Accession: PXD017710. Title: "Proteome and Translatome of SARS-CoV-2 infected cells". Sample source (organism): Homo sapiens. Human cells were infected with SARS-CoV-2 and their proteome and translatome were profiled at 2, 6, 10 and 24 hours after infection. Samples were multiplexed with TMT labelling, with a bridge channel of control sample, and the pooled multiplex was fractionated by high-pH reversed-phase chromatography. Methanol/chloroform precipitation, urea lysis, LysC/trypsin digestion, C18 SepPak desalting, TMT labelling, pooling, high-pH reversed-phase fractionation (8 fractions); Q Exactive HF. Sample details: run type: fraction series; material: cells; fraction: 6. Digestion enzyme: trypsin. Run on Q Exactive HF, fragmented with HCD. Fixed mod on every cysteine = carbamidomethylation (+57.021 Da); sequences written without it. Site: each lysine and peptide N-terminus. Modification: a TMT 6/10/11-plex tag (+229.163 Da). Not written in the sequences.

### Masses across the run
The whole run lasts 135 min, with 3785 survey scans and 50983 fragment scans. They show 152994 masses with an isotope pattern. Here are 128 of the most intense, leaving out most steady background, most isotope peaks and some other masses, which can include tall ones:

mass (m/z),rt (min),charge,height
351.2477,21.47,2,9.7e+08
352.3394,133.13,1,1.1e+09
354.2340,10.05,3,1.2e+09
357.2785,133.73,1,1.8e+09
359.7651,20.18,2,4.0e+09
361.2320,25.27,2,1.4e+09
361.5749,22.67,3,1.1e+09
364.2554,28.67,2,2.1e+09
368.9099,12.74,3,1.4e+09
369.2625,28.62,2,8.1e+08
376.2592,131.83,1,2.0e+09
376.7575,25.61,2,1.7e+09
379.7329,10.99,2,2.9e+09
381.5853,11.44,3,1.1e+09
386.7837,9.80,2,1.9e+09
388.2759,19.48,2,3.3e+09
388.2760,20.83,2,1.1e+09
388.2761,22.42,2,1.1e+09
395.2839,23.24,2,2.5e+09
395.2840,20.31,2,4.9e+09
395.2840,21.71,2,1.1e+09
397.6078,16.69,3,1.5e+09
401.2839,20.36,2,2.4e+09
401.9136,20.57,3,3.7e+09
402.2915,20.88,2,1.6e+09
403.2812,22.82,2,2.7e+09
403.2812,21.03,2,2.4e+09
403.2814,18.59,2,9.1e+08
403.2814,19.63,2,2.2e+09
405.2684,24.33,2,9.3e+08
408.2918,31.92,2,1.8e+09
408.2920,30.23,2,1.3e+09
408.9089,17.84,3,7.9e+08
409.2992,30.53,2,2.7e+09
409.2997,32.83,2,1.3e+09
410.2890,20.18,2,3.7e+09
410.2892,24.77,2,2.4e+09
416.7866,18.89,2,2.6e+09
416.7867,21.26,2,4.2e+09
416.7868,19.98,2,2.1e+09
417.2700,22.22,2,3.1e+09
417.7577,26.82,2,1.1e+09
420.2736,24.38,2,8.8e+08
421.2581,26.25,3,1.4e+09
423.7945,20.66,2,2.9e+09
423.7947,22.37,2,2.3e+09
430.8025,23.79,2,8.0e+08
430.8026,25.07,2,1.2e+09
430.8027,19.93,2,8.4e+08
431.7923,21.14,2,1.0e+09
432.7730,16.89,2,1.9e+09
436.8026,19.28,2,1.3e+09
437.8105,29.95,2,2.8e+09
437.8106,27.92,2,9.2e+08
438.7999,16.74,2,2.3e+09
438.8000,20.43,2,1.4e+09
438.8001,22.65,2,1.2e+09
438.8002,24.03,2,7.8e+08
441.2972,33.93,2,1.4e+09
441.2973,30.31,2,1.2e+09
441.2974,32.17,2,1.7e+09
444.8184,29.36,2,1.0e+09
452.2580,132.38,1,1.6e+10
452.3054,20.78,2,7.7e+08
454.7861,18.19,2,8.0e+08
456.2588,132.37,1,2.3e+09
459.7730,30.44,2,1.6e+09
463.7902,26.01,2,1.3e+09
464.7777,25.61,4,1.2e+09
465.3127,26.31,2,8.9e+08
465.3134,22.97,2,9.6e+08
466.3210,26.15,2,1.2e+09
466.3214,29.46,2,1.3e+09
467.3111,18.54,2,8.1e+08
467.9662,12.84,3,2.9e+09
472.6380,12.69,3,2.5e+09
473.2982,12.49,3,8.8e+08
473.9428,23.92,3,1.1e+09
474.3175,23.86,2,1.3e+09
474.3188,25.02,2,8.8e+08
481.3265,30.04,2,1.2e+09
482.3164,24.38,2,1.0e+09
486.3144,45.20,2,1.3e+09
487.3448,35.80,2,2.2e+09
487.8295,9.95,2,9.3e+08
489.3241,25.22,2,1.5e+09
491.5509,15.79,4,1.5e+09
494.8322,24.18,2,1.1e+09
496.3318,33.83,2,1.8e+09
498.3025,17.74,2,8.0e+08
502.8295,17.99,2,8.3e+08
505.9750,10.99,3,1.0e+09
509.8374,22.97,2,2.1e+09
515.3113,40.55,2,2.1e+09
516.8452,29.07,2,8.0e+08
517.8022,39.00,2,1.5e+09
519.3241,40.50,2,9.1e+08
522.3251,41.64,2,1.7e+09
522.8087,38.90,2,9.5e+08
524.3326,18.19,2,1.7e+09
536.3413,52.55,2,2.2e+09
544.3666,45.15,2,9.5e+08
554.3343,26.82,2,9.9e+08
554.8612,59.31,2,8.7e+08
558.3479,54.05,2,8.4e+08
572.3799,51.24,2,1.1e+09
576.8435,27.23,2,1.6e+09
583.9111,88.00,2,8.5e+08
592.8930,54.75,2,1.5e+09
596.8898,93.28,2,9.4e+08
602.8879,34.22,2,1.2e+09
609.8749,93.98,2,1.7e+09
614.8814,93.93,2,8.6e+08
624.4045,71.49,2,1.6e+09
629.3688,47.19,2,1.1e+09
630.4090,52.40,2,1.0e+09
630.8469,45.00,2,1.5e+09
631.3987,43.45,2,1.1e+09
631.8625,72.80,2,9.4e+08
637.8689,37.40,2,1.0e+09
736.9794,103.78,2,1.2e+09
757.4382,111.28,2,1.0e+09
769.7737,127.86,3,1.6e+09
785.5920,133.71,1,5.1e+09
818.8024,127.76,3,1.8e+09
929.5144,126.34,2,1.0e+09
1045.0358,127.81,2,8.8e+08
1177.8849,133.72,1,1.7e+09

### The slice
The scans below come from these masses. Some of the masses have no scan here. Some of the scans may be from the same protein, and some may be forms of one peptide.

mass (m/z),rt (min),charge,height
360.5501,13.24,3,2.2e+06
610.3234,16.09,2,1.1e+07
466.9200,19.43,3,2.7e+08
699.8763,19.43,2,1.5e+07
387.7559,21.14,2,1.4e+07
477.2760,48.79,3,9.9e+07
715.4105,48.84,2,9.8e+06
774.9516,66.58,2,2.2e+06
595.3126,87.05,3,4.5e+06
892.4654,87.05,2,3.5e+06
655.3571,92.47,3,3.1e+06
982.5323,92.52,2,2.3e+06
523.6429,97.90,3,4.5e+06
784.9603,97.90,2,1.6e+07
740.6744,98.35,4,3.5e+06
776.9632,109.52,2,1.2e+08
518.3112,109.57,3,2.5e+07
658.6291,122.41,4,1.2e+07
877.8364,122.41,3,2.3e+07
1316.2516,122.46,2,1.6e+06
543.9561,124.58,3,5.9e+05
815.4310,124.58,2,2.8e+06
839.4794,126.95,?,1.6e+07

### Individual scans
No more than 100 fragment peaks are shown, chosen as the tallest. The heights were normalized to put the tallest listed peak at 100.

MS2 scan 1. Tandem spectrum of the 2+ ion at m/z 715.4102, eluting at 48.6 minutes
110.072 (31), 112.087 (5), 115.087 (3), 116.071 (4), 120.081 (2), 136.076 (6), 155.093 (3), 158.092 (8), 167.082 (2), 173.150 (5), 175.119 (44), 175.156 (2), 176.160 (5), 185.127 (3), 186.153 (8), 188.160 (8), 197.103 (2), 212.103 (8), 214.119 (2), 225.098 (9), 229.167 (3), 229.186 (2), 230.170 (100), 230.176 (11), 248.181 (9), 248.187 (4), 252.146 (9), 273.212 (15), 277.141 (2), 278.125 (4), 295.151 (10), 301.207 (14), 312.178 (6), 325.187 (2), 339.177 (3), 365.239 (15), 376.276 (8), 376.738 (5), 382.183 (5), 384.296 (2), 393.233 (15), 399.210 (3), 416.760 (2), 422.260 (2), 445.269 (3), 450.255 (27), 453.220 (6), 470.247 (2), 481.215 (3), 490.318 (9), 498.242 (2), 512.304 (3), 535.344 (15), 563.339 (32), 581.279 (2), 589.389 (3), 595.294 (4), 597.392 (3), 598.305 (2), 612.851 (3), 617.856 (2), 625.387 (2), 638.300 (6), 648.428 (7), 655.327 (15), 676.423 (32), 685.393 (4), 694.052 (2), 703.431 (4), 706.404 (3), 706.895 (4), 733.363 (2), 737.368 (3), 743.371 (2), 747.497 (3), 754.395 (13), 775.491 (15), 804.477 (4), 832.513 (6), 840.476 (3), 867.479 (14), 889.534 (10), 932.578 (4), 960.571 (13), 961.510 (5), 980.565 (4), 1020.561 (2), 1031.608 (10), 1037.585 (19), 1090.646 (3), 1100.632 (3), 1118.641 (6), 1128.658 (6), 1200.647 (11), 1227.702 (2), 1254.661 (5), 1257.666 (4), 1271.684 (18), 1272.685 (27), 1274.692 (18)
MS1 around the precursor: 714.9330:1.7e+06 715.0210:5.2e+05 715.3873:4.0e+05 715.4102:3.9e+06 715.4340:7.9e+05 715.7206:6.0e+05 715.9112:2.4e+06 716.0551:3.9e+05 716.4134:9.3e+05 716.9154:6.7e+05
Hits:
* YGLLVGGAASHR, 99%
Explained peaks: 110.07 = H immonium; 112.09 = R-NH3 immonium; 136.08 = Y immonium; 158.09 = y1-NH3+; 175.12 = y1+; 197.10 = int. SH-CO; 214.12 = int. VGG; 225.10 = int. SH; 230.17 = cleaved tag; 295.15 = y2-NH3+; 312.18 = y2+; 365.24 = a1+; 382.18 = y3-NH3+; 393.23 = b1+; 399.21 = y3+; 422.26 = a2+; 450.26 = b2+; 453.22 = y4-NH3+; 470.25 = y4+; 535.34 = a3+; 563.34 = b3+; 581.28 = y6-NH3+; 598.31 = y6+; 638.30 = y7-NH3+; 648.43 = a4+; 655.33 = y7+; 676.42 = b4+; 706.40 = precursor-H2O++; 706.90 = precursor-NH3++; 737.37 = y8-NH3+; 747.50 = a5+; 754.40 = y8+; 775.49 = b5+; 832.51 = b6+; 867.48 = y9+; 889.53 = b7+; 932.58 = a8+; 960.57 = b8+; 980.57 = y10+; 1020.56 = y11-NH3+; 1031.61 = b9+; 1037.59 = y11+; 1090.65 = a10+; 1100.63 = b10-H2O+; 1118.64 = b10+

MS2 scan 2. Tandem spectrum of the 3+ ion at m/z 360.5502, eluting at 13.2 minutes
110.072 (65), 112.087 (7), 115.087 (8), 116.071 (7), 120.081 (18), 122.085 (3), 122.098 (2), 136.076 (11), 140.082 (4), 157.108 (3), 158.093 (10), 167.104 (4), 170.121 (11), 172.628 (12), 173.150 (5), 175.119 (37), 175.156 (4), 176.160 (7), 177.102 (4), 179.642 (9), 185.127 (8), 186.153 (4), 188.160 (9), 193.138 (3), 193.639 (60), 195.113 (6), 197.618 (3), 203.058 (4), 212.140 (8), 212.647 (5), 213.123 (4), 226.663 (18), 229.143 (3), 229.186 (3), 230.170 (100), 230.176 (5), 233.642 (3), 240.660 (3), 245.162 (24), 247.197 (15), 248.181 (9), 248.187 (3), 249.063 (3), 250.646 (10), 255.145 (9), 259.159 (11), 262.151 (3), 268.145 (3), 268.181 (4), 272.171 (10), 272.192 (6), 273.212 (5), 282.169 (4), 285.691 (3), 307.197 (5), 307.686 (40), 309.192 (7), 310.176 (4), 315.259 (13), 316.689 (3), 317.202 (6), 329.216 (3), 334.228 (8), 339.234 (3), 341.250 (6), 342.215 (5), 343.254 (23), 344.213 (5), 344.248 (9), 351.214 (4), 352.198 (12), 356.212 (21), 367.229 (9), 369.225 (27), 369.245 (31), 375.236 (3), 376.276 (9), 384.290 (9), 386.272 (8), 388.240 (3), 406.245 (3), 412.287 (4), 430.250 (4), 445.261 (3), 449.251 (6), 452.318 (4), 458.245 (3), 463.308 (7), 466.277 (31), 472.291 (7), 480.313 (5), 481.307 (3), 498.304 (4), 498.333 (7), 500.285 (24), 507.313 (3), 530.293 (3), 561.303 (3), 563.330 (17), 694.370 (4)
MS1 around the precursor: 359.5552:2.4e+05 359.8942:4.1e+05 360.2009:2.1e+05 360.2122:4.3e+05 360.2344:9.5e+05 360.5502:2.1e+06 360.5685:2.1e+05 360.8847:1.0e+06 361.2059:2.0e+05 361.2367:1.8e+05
Hits:
* RMPPPPR, 99%
Explained peaks: 112.09 = R-NH3 immonium; 157.11 = y1-H2O+; 158.09 = y1-NH3+; 175.12 = y1+; 193.64 = b1++; 230.17 = cleaved tag; 233.64 = y4++; 250.65 = b2-NH3++; 255.15 = y2-NH3+; 259.16 = b2++; 272.17 = y2+; 282.17 = y5++; 307.69 = b3++; 351.21 = y3-H2O+; 352.20 = y3-NH3+; 356.21 = b4++; 369.23 = y3+; 386.27 = b1+; 449.25 = y4-NH3+; 466.28 = y4+; 500.29 = b2-NH3+; 563.33 = y5+; 694.37 = y6+

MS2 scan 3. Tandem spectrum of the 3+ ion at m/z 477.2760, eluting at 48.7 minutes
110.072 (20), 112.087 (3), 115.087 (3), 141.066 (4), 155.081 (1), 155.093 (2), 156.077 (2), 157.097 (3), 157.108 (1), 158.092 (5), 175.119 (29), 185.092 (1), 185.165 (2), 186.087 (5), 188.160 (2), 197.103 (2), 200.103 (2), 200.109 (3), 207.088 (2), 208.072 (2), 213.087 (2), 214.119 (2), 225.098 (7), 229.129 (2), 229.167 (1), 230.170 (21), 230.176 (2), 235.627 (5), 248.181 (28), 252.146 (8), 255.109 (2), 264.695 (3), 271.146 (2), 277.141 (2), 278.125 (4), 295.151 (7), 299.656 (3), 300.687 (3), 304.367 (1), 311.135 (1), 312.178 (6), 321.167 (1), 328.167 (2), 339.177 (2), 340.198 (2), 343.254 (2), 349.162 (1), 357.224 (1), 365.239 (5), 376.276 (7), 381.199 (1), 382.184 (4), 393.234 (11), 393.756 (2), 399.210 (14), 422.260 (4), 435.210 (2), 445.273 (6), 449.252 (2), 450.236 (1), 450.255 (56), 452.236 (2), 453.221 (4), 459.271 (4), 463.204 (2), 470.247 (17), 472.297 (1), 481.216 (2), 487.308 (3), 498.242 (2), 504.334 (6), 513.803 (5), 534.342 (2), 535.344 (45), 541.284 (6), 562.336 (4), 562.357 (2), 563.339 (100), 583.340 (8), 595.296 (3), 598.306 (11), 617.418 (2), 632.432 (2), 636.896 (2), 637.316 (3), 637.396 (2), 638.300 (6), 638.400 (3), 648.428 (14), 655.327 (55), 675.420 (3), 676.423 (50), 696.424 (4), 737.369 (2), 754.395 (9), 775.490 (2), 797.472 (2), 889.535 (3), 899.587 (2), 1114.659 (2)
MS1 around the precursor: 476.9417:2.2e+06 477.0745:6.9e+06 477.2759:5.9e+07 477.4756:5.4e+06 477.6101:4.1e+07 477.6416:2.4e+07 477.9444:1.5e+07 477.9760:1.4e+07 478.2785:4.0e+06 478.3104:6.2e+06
Same neutral mass as scan 1, in a different charge state and at about the same time. Recurring here: scan 1's b7+, y1+, y2+, y3+, y4+, y6+, y7+ and y8+.
Hits:
* YGLLVGGAASHR, 99%
Explained peaks: 110.07 = H immonium; 112.09 = R-NH3 immonium; 157.10 = int. VG; 157.11 = y1-H2O+; 158.09 = y1-NH3+; 175.12 = y1+; 186.09 = int. GGA; 197.10 = int. SH-CO; 200.10 = int. GAA; 200.11 = y3++; 207.09 = int. SH-H2O; 214.12 = int. VGG; 225.10 = int. SH; 230.17 = cleaved tag; 235.63 = y4++; 271.15 = y5++; 295.15 = y2-NH3+; 299.66 = y6++; 312.18 = y2+; 328.17 = y7++; 365.24 = a1+; 381.20 = y3-H2O+; 382.18 = y3-NH3+; 393.23 = b1+; 399.21 = y3+; 422.26 = a2+; 450.26 = b2+; 452.24 = y4-H2O+; 453.22 = y4-NH3+; 470.25 = y4+; 535.34 = a3+; 541.28 = y5+; 563.34 = b3+; 598.31 = y6+; 637.32 = y7-H2O+; 638.30 = y7-NH3+; 648.43 = a4+; 655.33 = y7+; 676.42 = b4+; 737.37 = y8-NH3+; 754.40 = y8+; 775.49 = b5+; 889.54 = b7+

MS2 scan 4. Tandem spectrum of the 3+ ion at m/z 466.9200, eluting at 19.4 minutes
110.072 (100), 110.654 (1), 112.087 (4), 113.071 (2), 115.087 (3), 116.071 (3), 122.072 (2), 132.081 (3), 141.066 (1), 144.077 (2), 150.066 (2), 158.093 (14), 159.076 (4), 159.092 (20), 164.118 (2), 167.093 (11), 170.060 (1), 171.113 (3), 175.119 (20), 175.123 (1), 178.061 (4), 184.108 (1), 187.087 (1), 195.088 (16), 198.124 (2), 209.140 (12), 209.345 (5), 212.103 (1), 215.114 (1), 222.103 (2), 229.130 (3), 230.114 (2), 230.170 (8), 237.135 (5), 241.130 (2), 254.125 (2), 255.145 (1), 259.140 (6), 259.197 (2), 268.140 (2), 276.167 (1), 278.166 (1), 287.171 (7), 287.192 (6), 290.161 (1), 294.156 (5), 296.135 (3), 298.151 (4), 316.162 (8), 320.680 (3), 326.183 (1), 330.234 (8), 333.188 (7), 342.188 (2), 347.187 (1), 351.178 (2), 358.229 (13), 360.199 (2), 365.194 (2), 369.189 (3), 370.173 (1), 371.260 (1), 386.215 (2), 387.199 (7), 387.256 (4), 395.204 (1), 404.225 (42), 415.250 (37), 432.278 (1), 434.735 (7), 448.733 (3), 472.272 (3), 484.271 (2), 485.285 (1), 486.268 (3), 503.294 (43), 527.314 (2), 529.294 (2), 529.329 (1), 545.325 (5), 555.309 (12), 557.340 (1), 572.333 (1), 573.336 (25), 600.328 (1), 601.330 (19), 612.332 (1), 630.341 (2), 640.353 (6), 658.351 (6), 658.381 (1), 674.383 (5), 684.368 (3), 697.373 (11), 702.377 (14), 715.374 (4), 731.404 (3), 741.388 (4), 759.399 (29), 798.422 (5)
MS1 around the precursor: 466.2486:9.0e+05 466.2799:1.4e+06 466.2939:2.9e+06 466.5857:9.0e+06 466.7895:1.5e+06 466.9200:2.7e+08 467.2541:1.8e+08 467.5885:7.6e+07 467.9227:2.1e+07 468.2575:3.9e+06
Hits:
* GAGWTGHVAGTR, 99%
Explained peaks: 110.07 = H immonium; 112.09 = R-NH3 immonium; 141.07 = int. TG-H2O; 158.09 = y1-NH3+; 159.08 = int. TG; 159.09 = W immonium; 167.09 = int. GH-CO; 171.11 = int. VA; 175.12 = y1+; 195.09 = int. GH; 209.14 = int. HV-CO; 212.10 = int. AGT-H2O; 230.11 = int. AGT; 230.17 = cleaved tag; 237.14 = int. HV; 259.14 = y2-NH3+; 259.20 = a1+; 276.17 = y2+; 287.19 = b1+; 294.16 = int. GHV; 296.14 = int. TGH; 316.16 = y3-NH3+; 320.68 = y6++; 330.23 = a2+; 333.19 = y3+; 358.23 = b2+; 365.19 = int. GHVA; 386.22 = y4-H2O+; 387.20 = y4-NH3+; 387.26 = a3+; 395.20 = int. TGHV; 404.23 = y4+; 415.25 = b3+; 448.73 = b7++; 485.29 = y5-H2O+; 486.27 = y5-NH3+; 503.29 = y5+; 573.34 = a4+; 601.33 = b4+; 640.35 = y6+; 674.38 = a5+; 684.37 = b5-H2O+; 697.37 = y7+; 702.38 = b5+; 731.40 = a6+; 741.39 = b6-H2O+; 759.40 = b6+; 798.42 = y8+

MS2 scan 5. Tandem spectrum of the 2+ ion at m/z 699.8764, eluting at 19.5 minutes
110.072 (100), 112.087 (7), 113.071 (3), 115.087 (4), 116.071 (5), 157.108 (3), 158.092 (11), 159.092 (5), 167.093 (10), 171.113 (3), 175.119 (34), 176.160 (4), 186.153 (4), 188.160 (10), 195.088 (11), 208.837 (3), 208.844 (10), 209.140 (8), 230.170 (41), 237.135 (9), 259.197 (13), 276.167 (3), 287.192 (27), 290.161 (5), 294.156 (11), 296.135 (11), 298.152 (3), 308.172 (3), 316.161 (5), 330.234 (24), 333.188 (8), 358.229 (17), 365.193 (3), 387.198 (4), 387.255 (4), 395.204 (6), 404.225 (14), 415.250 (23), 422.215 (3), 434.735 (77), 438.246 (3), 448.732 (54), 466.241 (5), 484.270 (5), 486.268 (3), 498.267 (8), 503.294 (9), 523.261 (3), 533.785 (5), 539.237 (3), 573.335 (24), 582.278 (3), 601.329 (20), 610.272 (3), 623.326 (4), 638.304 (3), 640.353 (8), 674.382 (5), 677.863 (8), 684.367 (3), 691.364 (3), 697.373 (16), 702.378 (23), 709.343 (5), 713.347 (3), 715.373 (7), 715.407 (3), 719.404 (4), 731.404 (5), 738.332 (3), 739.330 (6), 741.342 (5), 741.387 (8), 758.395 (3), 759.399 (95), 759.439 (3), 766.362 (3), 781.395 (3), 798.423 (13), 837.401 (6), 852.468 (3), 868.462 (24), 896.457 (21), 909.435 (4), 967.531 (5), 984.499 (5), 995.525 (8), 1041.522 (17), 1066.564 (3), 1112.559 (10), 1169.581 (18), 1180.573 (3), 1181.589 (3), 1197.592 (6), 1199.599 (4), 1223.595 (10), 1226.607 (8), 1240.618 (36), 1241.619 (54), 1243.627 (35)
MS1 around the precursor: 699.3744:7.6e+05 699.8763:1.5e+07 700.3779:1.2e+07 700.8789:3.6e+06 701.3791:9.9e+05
Same neutral mass as scan 4, at another charge and at about the same time. Shared peaks include that scan's y1+, y2+, y3+, y4+, y5+, y6+, y7+ and y8+.
Hits:
* GAGWTGHVAGTR, 99%
Explained peaks: 110.07 = H immonium; 112.09 = R-NH3 immonium; 157.11 = y1-H2O+; 158.09 = y1-NH3+; 159.09 = W immonium; 167.09 = int. GH-CO; 171.11 = int. VA; 175.12 = y1+; 195.09 = int. GH; 209.14 = int. HV-CO; 230.17 = cleaved tag; 237.14 = int. HV; 259.20 = a1+; 276.17 = y2+; 287.19 = b1+; 294.16 = int. GHV; 296.14 = int. TGH; 308.17 = int. HVA; 316.16 = y3-NH3+; 330.23 = a2+; 333.19 = y3+; 358.23 = b2+; 365.19 = int. GHVA; 387.20 = y4-NH3+; 387.26 = a3+; 395.20 = int. TGHV; 404.23 = y4+; 415.25 = b3+; 448.73 = b7++; 486.27 = y5-NH3+; 498.27 = b8++; 503.29 = y5+; 533.79 = b9++; 573.34 = a4+; 601.33 = b4+; 623.33 = y6-NH3+; 640.35 = y6+; 674.38 = a5+; 684.37 = b5-H2O+; 691.36 = precursor-NH3++; 697.37 = y7+; 702.38 = b5+; 731.40 = a6+; 741.39 = b6-H2O+; 759.40 = b6+; 781.40 = y8-NH3+; 798.42 = y8+; 868.46 = a7+; 896.46 = b7+; 967.53 = a8+; 984.50 = y9+; 995.53 = b8+; 1041.52 = y10+; 1066.56 = b9+; 1112.56 = y11+

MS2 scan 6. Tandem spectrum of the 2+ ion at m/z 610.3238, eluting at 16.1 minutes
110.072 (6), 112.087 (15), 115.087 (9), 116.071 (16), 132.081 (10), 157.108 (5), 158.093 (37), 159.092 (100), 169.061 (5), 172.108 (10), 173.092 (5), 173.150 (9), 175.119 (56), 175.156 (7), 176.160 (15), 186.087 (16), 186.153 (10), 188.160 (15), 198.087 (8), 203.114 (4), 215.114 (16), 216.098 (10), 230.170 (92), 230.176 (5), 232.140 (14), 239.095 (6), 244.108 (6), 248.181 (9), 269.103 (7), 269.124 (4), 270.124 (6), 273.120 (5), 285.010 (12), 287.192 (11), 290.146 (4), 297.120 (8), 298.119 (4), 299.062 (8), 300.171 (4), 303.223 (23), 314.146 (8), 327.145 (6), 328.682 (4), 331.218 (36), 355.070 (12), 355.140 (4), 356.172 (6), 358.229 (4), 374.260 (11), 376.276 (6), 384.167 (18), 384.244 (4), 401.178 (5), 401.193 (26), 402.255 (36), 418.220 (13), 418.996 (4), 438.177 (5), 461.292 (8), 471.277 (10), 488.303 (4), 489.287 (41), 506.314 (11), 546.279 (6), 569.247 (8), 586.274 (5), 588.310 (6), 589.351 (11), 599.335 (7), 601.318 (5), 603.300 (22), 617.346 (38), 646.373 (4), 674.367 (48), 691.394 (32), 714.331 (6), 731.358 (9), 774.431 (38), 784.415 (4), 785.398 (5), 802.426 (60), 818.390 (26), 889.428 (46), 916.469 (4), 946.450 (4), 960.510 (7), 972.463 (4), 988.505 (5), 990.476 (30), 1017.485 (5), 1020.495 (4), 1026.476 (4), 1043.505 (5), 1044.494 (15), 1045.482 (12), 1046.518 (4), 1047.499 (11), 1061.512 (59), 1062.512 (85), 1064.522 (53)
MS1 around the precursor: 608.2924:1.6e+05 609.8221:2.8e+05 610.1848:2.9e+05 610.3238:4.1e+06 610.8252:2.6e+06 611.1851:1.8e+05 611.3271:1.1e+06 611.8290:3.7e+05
Hits:
* TASQGQWGR, 99%
Explained peaks: 112.09 = R-NH3 immonium; 157.11 = y1-H2O+; 158.09 = y1-NH3+; 159.09 = W immonium; 175.12 = y1+; 186.09 = int. QG; 198.09 = int. SQ-H2O; 215.11 = y2-NH3+; 216.10 = int. SQ; 230.17 = cleaved tag; 232.14 = y2+; 244.11 = int. WG; 273.12 = int. SQG; 303.22 = a1+; 314.15 = int. QGQ; 331.22 = b1+; 374.26 = a2+; 384.24 = b2-H2O+; 401.18 = int. SQGQ; 401.19 = y3-NH3+; 402.26 = b2+; 418.22 = y3+; 461.29 = a3+; 471.28 = b3-H2O+; 489.29 = b3+; 546.28 = y4+; 586.27 = y5-NH3+; 589.35 = a4+; 599.34 = b4-H2O+; 601.32 = precursor-H2O++; 603.30 = y5+; 617.35 = b4+; 646.37 = a5+; 674.37 = b5+; 714.33 = y6-NH3+; 731.36 = y6+; 774.43 = a6+; 784.42 = b6-H2O+; 785.40 = b6-NH3+; 802.43 = b6+; 818.39 = y7+; 889.43 = y8+; 960.51 = a7+; 988.51 = b7+

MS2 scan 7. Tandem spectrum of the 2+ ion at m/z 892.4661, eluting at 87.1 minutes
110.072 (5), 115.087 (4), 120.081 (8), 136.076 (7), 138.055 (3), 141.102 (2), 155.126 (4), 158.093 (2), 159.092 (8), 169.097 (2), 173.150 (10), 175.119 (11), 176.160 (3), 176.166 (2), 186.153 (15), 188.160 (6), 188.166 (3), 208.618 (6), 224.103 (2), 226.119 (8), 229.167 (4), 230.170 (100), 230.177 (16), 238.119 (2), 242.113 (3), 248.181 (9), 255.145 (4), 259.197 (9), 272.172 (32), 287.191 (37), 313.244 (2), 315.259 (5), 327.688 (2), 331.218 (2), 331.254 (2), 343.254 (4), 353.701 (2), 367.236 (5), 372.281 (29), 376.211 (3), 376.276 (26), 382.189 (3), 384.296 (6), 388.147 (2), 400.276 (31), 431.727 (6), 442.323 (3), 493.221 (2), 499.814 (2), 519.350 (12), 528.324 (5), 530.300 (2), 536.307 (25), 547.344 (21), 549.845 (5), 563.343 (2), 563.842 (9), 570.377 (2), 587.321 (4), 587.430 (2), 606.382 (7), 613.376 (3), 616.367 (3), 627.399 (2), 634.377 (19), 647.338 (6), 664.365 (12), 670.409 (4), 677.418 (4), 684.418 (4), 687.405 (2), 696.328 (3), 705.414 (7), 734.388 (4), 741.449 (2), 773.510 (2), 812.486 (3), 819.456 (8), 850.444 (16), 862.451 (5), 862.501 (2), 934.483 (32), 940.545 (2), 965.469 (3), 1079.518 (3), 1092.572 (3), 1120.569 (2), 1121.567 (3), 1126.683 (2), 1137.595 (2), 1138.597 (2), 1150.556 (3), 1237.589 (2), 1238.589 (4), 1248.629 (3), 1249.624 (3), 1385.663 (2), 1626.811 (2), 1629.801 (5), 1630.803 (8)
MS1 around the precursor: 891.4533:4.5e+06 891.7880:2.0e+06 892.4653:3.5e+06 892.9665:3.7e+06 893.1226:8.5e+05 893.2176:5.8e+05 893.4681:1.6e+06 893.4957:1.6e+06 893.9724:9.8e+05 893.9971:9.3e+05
Hits:
* GLFSANDWQCK, 99%
Explained peaks: 120.08 = F immonium; 159.09 = W immonium; 230.17 = cleaved tag; 259.20 = a1+; 287.19 = b1+; 372.28 = a2+; 376.28 = y1+; 388.15 = int. SAND; 400.28 = b2+; 519.35 = a3+; 536.31 = y2+; 547.34 = b3+; 606.38 = a4+; 616.37 = b4-H2O+; 634.38 = b4+; 647.34 = y3-NH3+; 664.37 = y3+; 677.42 = a5+; 687.41 = b5-H2O+; 705.41 = b5+; 819.46 = b6+; 850.44 = y4+; 934.48 = b7+; 965.47 = y5+; 1079.52 = y6+; 1092.57 = a8+; 1120.57 = b8+; 1121.57 = b8+ iso1; 1150.56 = y7+; 1237.59 = y8+; 1248.63 = b9+; 1249.62 = b9+ iso1

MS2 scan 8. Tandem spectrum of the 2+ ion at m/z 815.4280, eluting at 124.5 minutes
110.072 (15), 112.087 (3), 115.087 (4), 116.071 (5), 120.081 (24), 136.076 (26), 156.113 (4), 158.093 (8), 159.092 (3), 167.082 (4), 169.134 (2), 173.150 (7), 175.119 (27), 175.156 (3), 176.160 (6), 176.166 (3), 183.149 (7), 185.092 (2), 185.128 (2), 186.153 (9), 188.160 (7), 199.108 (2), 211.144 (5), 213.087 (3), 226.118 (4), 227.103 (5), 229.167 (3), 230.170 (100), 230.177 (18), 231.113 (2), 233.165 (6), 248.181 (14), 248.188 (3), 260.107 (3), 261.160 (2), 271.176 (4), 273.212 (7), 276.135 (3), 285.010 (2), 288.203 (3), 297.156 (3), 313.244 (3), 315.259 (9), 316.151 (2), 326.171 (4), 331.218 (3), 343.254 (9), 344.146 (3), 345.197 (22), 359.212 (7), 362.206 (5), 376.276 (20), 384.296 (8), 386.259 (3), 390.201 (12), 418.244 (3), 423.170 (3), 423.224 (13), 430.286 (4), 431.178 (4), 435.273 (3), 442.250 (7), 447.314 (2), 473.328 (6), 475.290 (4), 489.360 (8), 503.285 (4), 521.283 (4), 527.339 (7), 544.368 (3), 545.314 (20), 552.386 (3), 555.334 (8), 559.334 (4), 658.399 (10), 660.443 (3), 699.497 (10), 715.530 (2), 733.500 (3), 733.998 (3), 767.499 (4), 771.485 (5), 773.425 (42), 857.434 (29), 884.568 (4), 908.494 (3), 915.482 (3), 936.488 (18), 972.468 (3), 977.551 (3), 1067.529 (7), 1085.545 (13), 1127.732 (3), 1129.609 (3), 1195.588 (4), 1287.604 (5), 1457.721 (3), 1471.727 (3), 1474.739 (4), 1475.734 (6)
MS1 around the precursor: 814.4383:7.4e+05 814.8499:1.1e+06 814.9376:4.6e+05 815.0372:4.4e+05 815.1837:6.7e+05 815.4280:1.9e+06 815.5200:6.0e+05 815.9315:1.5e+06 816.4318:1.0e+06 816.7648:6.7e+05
Hits:
* LSDLDYMQFIR, 99%
Explained peaks: 112.09 = R-NH3 immonium; 120.08 = F immonium; 136.08 = Y immonium; 158.09 = y1-NH3+; 175.12 = y1+; 230.17 = cleaved tag; 271.18 = y2-NH3+; 288.20 = y2+; 315.26 = a1+; 316.15 = int. SDL; 343.25 = b1+; 344.15 = int. DLD; 418.24 = y3-NH3+; 423.17 = int. YMQ; 430.29 = b2+; 431.18 = int. SDLD; 435.27 = y3+; 545.31 = b3+; 658.40 = b4+; 773.43 = b5+; 857.43 = y6+; 908.49 = a6+; 936.49 = b6+; 972.47 = y7+; 1067.53 = b7+; 1085.55 = y8+; 1195.59 = b8+; 1287.60 = y10+

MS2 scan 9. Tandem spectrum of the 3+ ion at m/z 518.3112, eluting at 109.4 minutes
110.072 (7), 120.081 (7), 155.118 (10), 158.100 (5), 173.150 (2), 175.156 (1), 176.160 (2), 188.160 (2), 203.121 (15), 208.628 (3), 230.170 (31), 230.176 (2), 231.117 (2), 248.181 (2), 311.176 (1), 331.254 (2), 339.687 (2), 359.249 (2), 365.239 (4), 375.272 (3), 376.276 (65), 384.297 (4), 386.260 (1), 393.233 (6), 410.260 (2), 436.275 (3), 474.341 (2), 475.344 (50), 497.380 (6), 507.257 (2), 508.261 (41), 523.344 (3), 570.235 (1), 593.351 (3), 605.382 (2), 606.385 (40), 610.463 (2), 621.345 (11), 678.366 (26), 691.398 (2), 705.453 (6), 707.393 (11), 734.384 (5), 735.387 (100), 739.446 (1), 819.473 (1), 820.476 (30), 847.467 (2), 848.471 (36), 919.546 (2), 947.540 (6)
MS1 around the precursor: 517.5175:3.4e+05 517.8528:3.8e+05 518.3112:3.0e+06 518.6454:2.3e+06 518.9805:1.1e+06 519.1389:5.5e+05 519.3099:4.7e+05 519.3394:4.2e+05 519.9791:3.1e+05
Hits:
* YDLGGLVMVK, 99%
Explained peaks: 203.12 = int. VM-CO; 230.17 = cleaved tag; 231.12 = int. VM; 359.25 = y1-NH3+; 365.24 = a1+; 376.28 = y1+; 393.23 = b1+; 475.34 = y2+; 508.26 = b2+; 593.35 = a3+; 606.39 = y3+; 621.35 = b3+; 678.37 = b4+; 705.45 = y4+; 707.39 = a5+; 735.39 = b5+; 820.48 = a6+; 848.47 = b6+; 919.55 = a7+; 947.54 = b7+

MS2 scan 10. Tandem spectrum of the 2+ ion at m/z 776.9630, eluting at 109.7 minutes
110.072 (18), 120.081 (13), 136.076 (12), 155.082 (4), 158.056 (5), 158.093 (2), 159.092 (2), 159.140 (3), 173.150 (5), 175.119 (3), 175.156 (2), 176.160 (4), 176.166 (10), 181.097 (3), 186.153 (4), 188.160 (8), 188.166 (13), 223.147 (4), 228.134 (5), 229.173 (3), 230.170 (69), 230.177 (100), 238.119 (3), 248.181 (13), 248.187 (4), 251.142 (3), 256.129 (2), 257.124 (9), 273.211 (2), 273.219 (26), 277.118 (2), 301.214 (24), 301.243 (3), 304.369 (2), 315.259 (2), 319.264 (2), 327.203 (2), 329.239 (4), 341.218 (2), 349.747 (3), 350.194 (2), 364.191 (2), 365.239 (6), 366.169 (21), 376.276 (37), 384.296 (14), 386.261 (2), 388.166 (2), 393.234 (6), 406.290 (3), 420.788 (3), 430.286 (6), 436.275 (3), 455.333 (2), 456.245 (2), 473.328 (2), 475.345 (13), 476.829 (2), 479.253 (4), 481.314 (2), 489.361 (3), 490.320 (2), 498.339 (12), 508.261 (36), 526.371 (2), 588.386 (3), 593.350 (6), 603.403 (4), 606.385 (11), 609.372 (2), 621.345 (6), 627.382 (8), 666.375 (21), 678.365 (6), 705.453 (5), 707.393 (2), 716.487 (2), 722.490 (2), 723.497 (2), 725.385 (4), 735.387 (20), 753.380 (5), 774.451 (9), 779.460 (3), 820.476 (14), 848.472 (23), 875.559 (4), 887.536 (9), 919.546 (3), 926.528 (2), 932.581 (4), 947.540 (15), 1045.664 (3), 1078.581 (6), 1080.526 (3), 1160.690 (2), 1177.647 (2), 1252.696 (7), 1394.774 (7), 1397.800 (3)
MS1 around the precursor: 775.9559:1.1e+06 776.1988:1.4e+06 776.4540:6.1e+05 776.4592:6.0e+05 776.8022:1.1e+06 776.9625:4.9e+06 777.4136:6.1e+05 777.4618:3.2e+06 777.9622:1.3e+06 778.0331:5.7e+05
Same neutral mass as scan 9, at another charge and at about the same time. Recurring here: that scan's b4+, b5+, b6+, b7+, y1+, y2+, y3+ and y4+.
Hits:
* YDLGGLVMVK, 99%
Explained peaks: 136.08 = Y immonium; 228.13 = int. LGG; 230.17 = cleaved tag; 327.20 = int. GGLV; 341.22 = int. LGGL; 365.24 = a1+; 376.28 = y1+; 393.23 = b1+; 475.35 = y2+; 508.26 = b2+; 593.35 = a3+; 606.39 = y3+; 621.35 = b3+; 678.37 = b4+; 705.45 = y4+; 707.39 = a5+; 735.39 = b5+; 820.48 = a6+; 848.47 = b6+; 875.56 = y6+; 919.55 = a7+; 932.58 = y7+; 947.54 = b7+; 1045.66 = y8+; 1078.58 = b8+; 1160.69 = y9+; 1177.65 = b9+

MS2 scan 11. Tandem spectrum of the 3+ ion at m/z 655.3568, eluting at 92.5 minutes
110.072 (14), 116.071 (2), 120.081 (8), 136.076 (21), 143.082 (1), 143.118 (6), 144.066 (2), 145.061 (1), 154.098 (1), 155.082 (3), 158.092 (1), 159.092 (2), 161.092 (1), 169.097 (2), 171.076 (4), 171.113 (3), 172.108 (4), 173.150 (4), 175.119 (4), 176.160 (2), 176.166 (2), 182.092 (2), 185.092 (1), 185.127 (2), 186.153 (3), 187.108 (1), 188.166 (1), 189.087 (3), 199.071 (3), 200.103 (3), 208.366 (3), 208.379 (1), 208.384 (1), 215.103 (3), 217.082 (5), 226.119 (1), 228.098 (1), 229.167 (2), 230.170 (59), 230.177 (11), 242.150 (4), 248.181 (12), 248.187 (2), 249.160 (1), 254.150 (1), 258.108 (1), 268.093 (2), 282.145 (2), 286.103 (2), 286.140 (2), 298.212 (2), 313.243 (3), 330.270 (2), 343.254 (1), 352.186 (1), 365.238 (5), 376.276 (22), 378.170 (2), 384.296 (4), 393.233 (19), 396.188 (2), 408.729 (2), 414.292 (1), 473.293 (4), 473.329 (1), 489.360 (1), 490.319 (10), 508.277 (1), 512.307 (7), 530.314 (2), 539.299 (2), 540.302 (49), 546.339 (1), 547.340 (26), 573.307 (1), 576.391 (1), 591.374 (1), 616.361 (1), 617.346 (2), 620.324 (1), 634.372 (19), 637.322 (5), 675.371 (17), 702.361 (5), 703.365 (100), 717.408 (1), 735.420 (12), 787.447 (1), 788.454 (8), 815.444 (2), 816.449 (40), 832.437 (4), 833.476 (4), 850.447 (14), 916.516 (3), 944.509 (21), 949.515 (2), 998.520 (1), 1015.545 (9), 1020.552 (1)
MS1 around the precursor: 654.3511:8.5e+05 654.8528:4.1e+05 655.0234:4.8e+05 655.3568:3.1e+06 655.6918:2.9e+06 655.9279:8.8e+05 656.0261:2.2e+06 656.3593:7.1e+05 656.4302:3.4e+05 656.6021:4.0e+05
Hits:
* YFYIQAVDTSGNK, 99%
Explained peaks: 120.08 = F immonium; 136.08 = Y immonium; 143.12 = int. AV-CO; 145.06 = int. SG; 161.09 = int. TS-CO; 171.08 = int. TS-H2O; 171.11 = int. AV; 172.11 = int. QA-CO; 187.11 = int. VD-CO; 189.09 = int. TS; 199.07 = int. DT-H2O; 200.10 = int. QA; 215.10 = int. VD; 217.08 = int. DT; 230.17 = cleaved tag; 242.15 = int. IQ; 286.14 = int. AVD; 365.24 = a1+; 376.28 = y1+; 393.23 = b1+; 473.29 = y2-NH3+; 490.32 = y2+; 512.31 = a2+; 530.31 = y3-NH3+; 540.30 = b2+; 547.34 = y3+; 616.36 = y4-H2O+; 617.35 = y4-NH3+; 634.37 = y4+; 675.37 = a3+; 703.37 = b3+; 717.41 = y5-H2O+; 735.42 = y5+; 788.45 = a4+; 816.45 = b4+; 832.44 = y6-H2O+; 850.45 = y6+; 916.52 = a5+; 944.51 = b5+; 949.52 = y7+; 998.52 = b6-NH3+; 1015.55 = b6+; 1020.55 = y8+

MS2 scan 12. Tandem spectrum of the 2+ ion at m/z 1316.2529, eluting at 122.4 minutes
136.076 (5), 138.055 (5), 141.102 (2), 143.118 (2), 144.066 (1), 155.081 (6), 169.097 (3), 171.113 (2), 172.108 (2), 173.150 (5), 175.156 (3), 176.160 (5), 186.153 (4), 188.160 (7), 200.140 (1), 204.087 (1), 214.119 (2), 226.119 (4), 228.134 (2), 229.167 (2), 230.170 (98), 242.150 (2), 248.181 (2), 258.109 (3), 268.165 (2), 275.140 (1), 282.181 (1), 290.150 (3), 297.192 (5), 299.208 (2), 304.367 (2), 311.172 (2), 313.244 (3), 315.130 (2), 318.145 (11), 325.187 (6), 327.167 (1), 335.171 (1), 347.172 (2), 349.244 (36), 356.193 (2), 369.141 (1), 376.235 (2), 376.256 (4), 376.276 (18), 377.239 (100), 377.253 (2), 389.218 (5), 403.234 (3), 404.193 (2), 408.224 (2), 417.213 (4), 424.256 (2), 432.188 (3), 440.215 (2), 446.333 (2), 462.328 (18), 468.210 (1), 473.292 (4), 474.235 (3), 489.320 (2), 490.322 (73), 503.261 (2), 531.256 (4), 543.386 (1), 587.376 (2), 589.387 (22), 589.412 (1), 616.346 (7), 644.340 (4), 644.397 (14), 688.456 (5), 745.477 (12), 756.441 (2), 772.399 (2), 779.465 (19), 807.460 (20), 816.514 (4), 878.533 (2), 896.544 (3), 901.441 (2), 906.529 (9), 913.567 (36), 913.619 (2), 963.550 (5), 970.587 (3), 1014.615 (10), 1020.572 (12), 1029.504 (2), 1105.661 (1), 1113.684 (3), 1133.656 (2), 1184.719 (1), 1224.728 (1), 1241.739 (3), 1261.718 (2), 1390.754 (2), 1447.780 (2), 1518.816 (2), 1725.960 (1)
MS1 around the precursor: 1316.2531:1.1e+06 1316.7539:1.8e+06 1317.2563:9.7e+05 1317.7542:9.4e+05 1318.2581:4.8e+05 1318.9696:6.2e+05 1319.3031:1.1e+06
Hits:
* FLPGYVGGIQEGAVTPAGVVNK, 99%
Explained peaks: 136.08 = Y immonium; 141.10 = int. PA-CO; 143.12 = int. GI-CO; 155.08 = int. PG; 169.10 = int. PA; 171.11 = int. GI; 214.12 = int. VN; 226.12 = int. PAG; 228.13 = int. GGI; 230.17 = cleaved tag; 242.15 = int. IQ; 258.11 = int. QE; 268.17 = int. LPG; 315.13 = int. QEG; 318.15 = int. PGY; 325.19 = int. PAGV; 327.17 = int. TPAG; 349.24 = a1+; 356.19 = int. GGIQ; 376.28 = y1+; 377.24 = b1+; 417.21 = int. PGYV; 424.26 = int. PAGVV; 462.33 = a2+; 473.29 = y2-NH3+; 474.24 = int. PGYVG; 490.32 = b2+; 531.26 = int. PGYVGG; 587.38 = b3+; 589.39 = y3+; 644.40 = b4+; 688.46 = y4+; 745.48 = y5+; 779.47 = a5+; 807.46 = b5+; 816.51 = y6+; 878.53 = a6+; 896.54 = y7-NH3+; 906.53 = b6+; 913.57 = y7+; 963.55 = b7+; 1014.62 = y8+; 1020.57 = b8+; 1105.66 = a9+; 1113.68 = y9+; 1133.66 = b9+; 1184.72 = y10+; 1241.74 = y11+; 1261.72 = b10+; 1390.75 = b11+; 1447.78 = b12+; 1518.82 = b13+; 1725.96 = y16+

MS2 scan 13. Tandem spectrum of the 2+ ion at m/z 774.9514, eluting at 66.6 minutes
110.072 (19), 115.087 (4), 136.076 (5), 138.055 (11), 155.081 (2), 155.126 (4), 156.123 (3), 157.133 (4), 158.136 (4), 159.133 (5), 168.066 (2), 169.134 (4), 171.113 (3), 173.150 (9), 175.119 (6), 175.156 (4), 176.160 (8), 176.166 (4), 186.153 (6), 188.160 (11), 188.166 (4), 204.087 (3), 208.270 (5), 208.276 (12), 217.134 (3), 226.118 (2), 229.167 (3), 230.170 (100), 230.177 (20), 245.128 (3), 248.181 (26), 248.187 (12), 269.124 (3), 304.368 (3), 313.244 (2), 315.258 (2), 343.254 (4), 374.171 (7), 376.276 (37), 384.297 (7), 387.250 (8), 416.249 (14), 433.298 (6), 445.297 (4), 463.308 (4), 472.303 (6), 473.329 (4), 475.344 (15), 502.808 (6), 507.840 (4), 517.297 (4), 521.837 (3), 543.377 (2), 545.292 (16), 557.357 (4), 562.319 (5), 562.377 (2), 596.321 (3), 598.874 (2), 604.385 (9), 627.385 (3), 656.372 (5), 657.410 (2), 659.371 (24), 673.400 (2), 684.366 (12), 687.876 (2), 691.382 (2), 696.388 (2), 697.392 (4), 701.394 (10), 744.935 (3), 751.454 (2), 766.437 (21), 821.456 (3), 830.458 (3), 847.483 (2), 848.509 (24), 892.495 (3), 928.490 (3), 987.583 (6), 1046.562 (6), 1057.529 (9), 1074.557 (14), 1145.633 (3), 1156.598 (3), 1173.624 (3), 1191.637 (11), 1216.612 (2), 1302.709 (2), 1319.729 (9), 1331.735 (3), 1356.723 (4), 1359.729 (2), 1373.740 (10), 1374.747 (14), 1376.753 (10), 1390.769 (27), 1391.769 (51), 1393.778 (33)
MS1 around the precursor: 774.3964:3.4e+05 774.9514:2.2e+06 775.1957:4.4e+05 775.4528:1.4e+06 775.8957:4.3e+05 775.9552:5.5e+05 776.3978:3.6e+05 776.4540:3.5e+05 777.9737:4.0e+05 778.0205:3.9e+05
Hits:
* WERPFEVK, 99%
Explained peaks: 230.17 = cleaved tag; 374.17 = int. PFE; 376.28 = y1+; 416.25 = b1+; 475.34 = y2+; 502.81 = y6++; 517.30 = a2+; 545.29 = b2+; 604.39 = y3+; 673.40 = a3+; 684.37 = b3-NH3+; 701.39 = b3+; 751.45 = y4+; 766.44 = precursor-NH3++; 848.51 = y5+; 928.49 = b5-NH3+; 987.58 = y6-NH3+; 1046.56 = a6+; 1057.53 = b6-NH3+; 1074.56 = b6+; 1145.63 = a7+; 1156.60 = b7-NH3+; 1173.62 = b7+

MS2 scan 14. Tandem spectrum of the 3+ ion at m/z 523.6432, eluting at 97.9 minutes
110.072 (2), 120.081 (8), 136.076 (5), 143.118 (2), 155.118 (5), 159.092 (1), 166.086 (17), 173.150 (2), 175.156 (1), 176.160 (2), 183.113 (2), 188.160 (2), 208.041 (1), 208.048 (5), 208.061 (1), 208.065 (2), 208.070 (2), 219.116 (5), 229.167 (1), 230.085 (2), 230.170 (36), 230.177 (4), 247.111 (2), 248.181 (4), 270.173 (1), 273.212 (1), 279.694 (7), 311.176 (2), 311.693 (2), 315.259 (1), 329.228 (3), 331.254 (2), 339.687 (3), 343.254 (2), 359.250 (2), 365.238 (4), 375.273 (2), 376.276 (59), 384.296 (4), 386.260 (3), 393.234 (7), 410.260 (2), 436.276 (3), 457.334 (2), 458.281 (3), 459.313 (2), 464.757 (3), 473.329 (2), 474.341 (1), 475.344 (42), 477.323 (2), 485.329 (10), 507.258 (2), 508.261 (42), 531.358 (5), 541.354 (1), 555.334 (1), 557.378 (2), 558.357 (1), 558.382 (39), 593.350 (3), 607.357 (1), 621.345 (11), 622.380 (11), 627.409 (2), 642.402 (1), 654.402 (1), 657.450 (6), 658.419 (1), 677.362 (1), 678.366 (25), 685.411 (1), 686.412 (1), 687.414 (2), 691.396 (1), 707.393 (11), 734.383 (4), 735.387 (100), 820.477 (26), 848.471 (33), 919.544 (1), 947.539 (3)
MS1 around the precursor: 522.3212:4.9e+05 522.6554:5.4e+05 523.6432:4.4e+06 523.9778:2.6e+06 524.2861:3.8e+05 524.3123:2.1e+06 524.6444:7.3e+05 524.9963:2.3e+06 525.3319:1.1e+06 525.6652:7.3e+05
Compared with scan 9, the neutral mass is about 16.00 Da heavier. Shared peaks include scan 9's b2+, b3+, b4+, b5+, b6+, b7+, y1+ and y2+. Shifted by that mass: that scan's y3+ to 622.38.
Hits:
* YDLGGLVM(ox)VK, 99%
Explained peaks: 136.08 = Y immonium; 219.12 = int. VM(ox)-CO; 230.17 = cleaved tag; 247.11 = int. VM(ox); 279.69 = y3-CH4SO++; 311.69 = y3++; 359.25 = y1-NH3+; 365.24 = a1+; 376.28 = y1+; 393.23 = b1+; 457.33 = y2-H2O+; 475.34 = y2+; 508.26 = b2+; 558.38 = y3-CH4SO+; 593.35 = a3+; 621.35 = b3+; 622.38 = y3+; 657.45 = y4-CH4SO+; 678.37 = b4+; 707.39 = a5+; 735.39 = b5+; 820.48 = a6+; 848.47 = b6+; 919.54 = a7+; 947.54 = b7+

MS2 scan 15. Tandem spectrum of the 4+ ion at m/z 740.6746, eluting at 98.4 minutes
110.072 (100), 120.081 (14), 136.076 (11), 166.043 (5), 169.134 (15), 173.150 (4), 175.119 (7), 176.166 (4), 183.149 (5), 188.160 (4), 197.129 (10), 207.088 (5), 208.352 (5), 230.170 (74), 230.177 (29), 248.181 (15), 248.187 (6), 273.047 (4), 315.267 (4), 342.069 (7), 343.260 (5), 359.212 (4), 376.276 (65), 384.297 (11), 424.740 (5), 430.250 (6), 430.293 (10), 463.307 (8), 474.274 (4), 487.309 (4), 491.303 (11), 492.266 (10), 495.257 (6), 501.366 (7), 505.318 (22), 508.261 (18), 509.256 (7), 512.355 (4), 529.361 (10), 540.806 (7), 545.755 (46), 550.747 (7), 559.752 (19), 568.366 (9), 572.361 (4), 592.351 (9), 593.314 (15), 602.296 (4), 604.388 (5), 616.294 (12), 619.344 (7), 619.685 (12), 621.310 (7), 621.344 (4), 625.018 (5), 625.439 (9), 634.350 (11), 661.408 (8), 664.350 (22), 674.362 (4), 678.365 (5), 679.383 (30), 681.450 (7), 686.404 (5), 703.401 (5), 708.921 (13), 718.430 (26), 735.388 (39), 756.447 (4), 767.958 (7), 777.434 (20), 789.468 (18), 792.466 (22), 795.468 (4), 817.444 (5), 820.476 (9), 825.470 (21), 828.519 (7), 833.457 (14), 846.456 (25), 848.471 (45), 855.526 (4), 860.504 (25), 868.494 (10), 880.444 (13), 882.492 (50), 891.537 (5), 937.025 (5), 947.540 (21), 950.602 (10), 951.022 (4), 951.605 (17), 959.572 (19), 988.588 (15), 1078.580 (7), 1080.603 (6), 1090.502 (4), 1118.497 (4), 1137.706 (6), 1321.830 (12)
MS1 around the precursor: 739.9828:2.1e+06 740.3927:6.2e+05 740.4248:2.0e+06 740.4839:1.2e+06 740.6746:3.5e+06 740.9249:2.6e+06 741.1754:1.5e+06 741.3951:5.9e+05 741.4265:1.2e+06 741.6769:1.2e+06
Hits:
* YDLGGLVMVKDNHVVAAGGVEK as its M+1 isotope, 99%
Explained peaks: 110.07 = H immonium; 136.08 = Y immonium; 230.17 = cleaved tag; 376.28 = y1+; 487.31 = y2-H2O+; 505.32 = y2+; 508.26 = b2+; 572.36 = int. VKD; 604.39 = y3+; 621.34 = b3+; 634.35 = b13+++; 661.41 = y4+; 678.37 = b4+; 686.40 = int. VKDN; 703.40 = int. MVKD; 718.43 = y5+; 735.39 = b5+; 767.96 = b10++; 789.47 = y6+; 820.48 = a6+; 825.47 = b11++; 848.47 = b6+; 860.50 = y7+; 882.49 = b12++; 947.54 = b7+; 951.02 = b13++; 959.57 = y8+; 1078.58 = b8+

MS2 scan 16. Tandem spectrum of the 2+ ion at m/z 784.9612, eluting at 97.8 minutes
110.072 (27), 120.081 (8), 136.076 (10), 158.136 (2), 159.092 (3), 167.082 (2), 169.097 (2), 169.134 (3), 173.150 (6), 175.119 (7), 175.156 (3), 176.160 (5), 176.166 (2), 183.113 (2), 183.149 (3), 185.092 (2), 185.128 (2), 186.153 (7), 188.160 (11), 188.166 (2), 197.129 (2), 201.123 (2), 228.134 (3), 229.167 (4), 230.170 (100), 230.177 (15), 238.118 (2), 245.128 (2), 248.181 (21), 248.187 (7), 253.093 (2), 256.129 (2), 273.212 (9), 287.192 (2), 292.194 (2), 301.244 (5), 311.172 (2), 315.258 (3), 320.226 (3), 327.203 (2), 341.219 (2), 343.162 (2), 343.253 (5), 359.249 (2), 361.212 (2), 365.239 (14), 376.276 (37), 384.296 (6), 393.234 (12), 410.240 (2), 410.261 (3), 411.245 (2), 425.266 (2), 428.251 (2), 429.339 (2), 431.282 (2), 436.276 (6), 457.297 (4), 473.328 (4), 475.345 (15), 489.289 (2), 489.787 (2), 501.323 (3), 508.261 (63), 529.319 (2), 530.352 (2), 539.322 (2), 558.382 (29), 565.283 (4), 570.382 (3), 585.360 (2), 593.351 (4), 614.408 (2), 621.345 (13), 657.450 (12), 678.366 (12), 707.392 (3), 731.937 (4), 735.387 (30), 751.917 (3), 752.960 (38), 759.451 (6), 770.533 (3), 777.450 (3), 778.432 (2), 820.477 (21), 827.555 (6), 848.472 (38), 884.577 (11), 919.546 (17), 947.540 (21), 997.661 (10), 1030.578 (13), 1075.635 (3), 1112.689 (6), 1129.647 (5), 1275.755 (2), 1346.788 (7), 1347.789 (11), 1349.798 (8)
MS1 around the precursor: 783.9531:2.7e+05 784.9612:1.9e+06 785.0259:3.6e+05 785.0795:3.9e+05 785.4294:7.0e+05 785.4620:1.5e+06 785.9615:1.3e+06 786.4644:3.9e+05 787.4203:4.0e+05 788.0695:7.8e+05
Same neutral mass as scan 14, in a different charge state and at about the same time. Recurring here: scan 14's b2+, b3+, b4+, b5+, b6+, b7+, y1+ and y2+.
Hits:
* YDLGGLVM(ox)VK, 99%
Explained peaks: 136.08 = Y immonium; 228.13 = int. LGG; 230.17 = cleaved tag; 327.20 = int. GGLV; 341.22 = int. LGGL; 343.16 = int. DLGG; 359.25 = y1-NH3+; 365.24 = a1+; 376.28 = y1+; 393.23 = b1+; 475.35 = y2+; 508.26 = b2+; 558.38 = y3-CH4SO+; 593.35 = a3+; 621.35 = b3+; 657.45 = y4-CH4SO+; 678.37 = b4+; 707.39 = a5+; 735.39 = b5+; 752.96 = precursor-CH4SO++; 770.53 = y5-CH4SO+; 820.48 = a6+; 827.56 = y6-CH4SO+; 848.47 = b6+; 884.58 = y7-CH4SO+; 919.55 = a7+; 947.54 = b7+; 997.66 = y8-CH4SO+; 1030.58 = b8-CH4SO+; 1112.69 = y9-CH4SO+; 1129.65 = b9-CH4SO+

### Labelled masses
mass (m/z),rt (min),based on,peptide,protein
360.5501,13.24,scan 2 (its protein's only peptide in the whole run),RMPPPPR,SRRM1 (rests on one peptide)
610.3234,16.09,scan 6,TASQGQWGR,DHCR7
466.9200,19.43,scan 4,GAGWTGHVAGTR,QPRT
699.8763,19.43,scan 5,GAGWTGHVAGTR,QPRT
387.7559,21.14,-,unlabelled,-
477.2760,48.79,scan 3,YGLLVGGAASHR,QPRT
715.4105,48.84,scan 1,YGLLVGGAASHR,QPRT
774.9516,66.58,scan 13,WERPFEVK,SERPINA1
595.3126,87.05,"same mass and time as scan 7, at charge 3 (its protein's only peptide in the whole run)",GLFSANDWQCK,ZRANB2 (rests on one peptide)
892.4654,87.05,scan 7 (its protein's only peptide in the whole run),GLFSANDWQCK,ZRANB2 (rests on one peptide)
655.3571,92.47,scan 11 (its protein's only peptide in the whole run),YFYIQAVDTSGNK,POGLUT2 (rests on one peptide)
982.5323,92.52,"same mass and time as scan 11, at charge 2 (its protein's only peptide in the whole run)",YFYIQAVDTSGNK,POGLUT2 (rests on one peptide)
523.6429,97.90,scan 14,YDLGGLVM(ox)VK,QPRT
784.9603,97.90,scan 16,YDLGGLVM(ox)VK,QPRT
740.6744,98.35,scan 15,YDLGGLVMVKDNHVVAAGGVEK as its M+1 isotope,QPRT
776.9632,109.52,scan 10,YDLGGLVMVK,QPRT
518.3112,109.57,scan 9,YDLGGLVMVK,QPRT
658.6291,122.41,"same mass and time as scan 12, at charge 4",FLPGYVGGIQEGAVTPAGVVNK,DHCR7
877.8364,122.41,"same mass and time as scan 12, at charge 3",FLPGYVGGIQEGAVTPAGVVNK,DHCR7
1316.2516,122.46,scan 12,FLPGYVGGIQEGAVTPAGVVNK,DHCR7
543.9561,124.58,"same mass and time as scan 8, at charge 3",LSDLDYMQFIR,MRPS9
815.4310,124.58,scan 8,LSDLDYMQFIR,MRPS9
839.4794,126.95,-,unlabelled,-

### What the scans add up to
- Scans 1, 3, 4, 5, 9, 10, 14, 15 and 16: 4 peptides of Nicotinate-nucleotide pyrophosphorylase [carboxylating] (QPRT, Q15274). These scans cover residues 127-138 and 150-183 of its 297 residues.
- Scans 6 and 12: 2 peptides of 7-dehydrocholesterol reductase (DHCR7, Q9UBM7). These scans cover residues 23-31 and 121-142 of its 475 residues.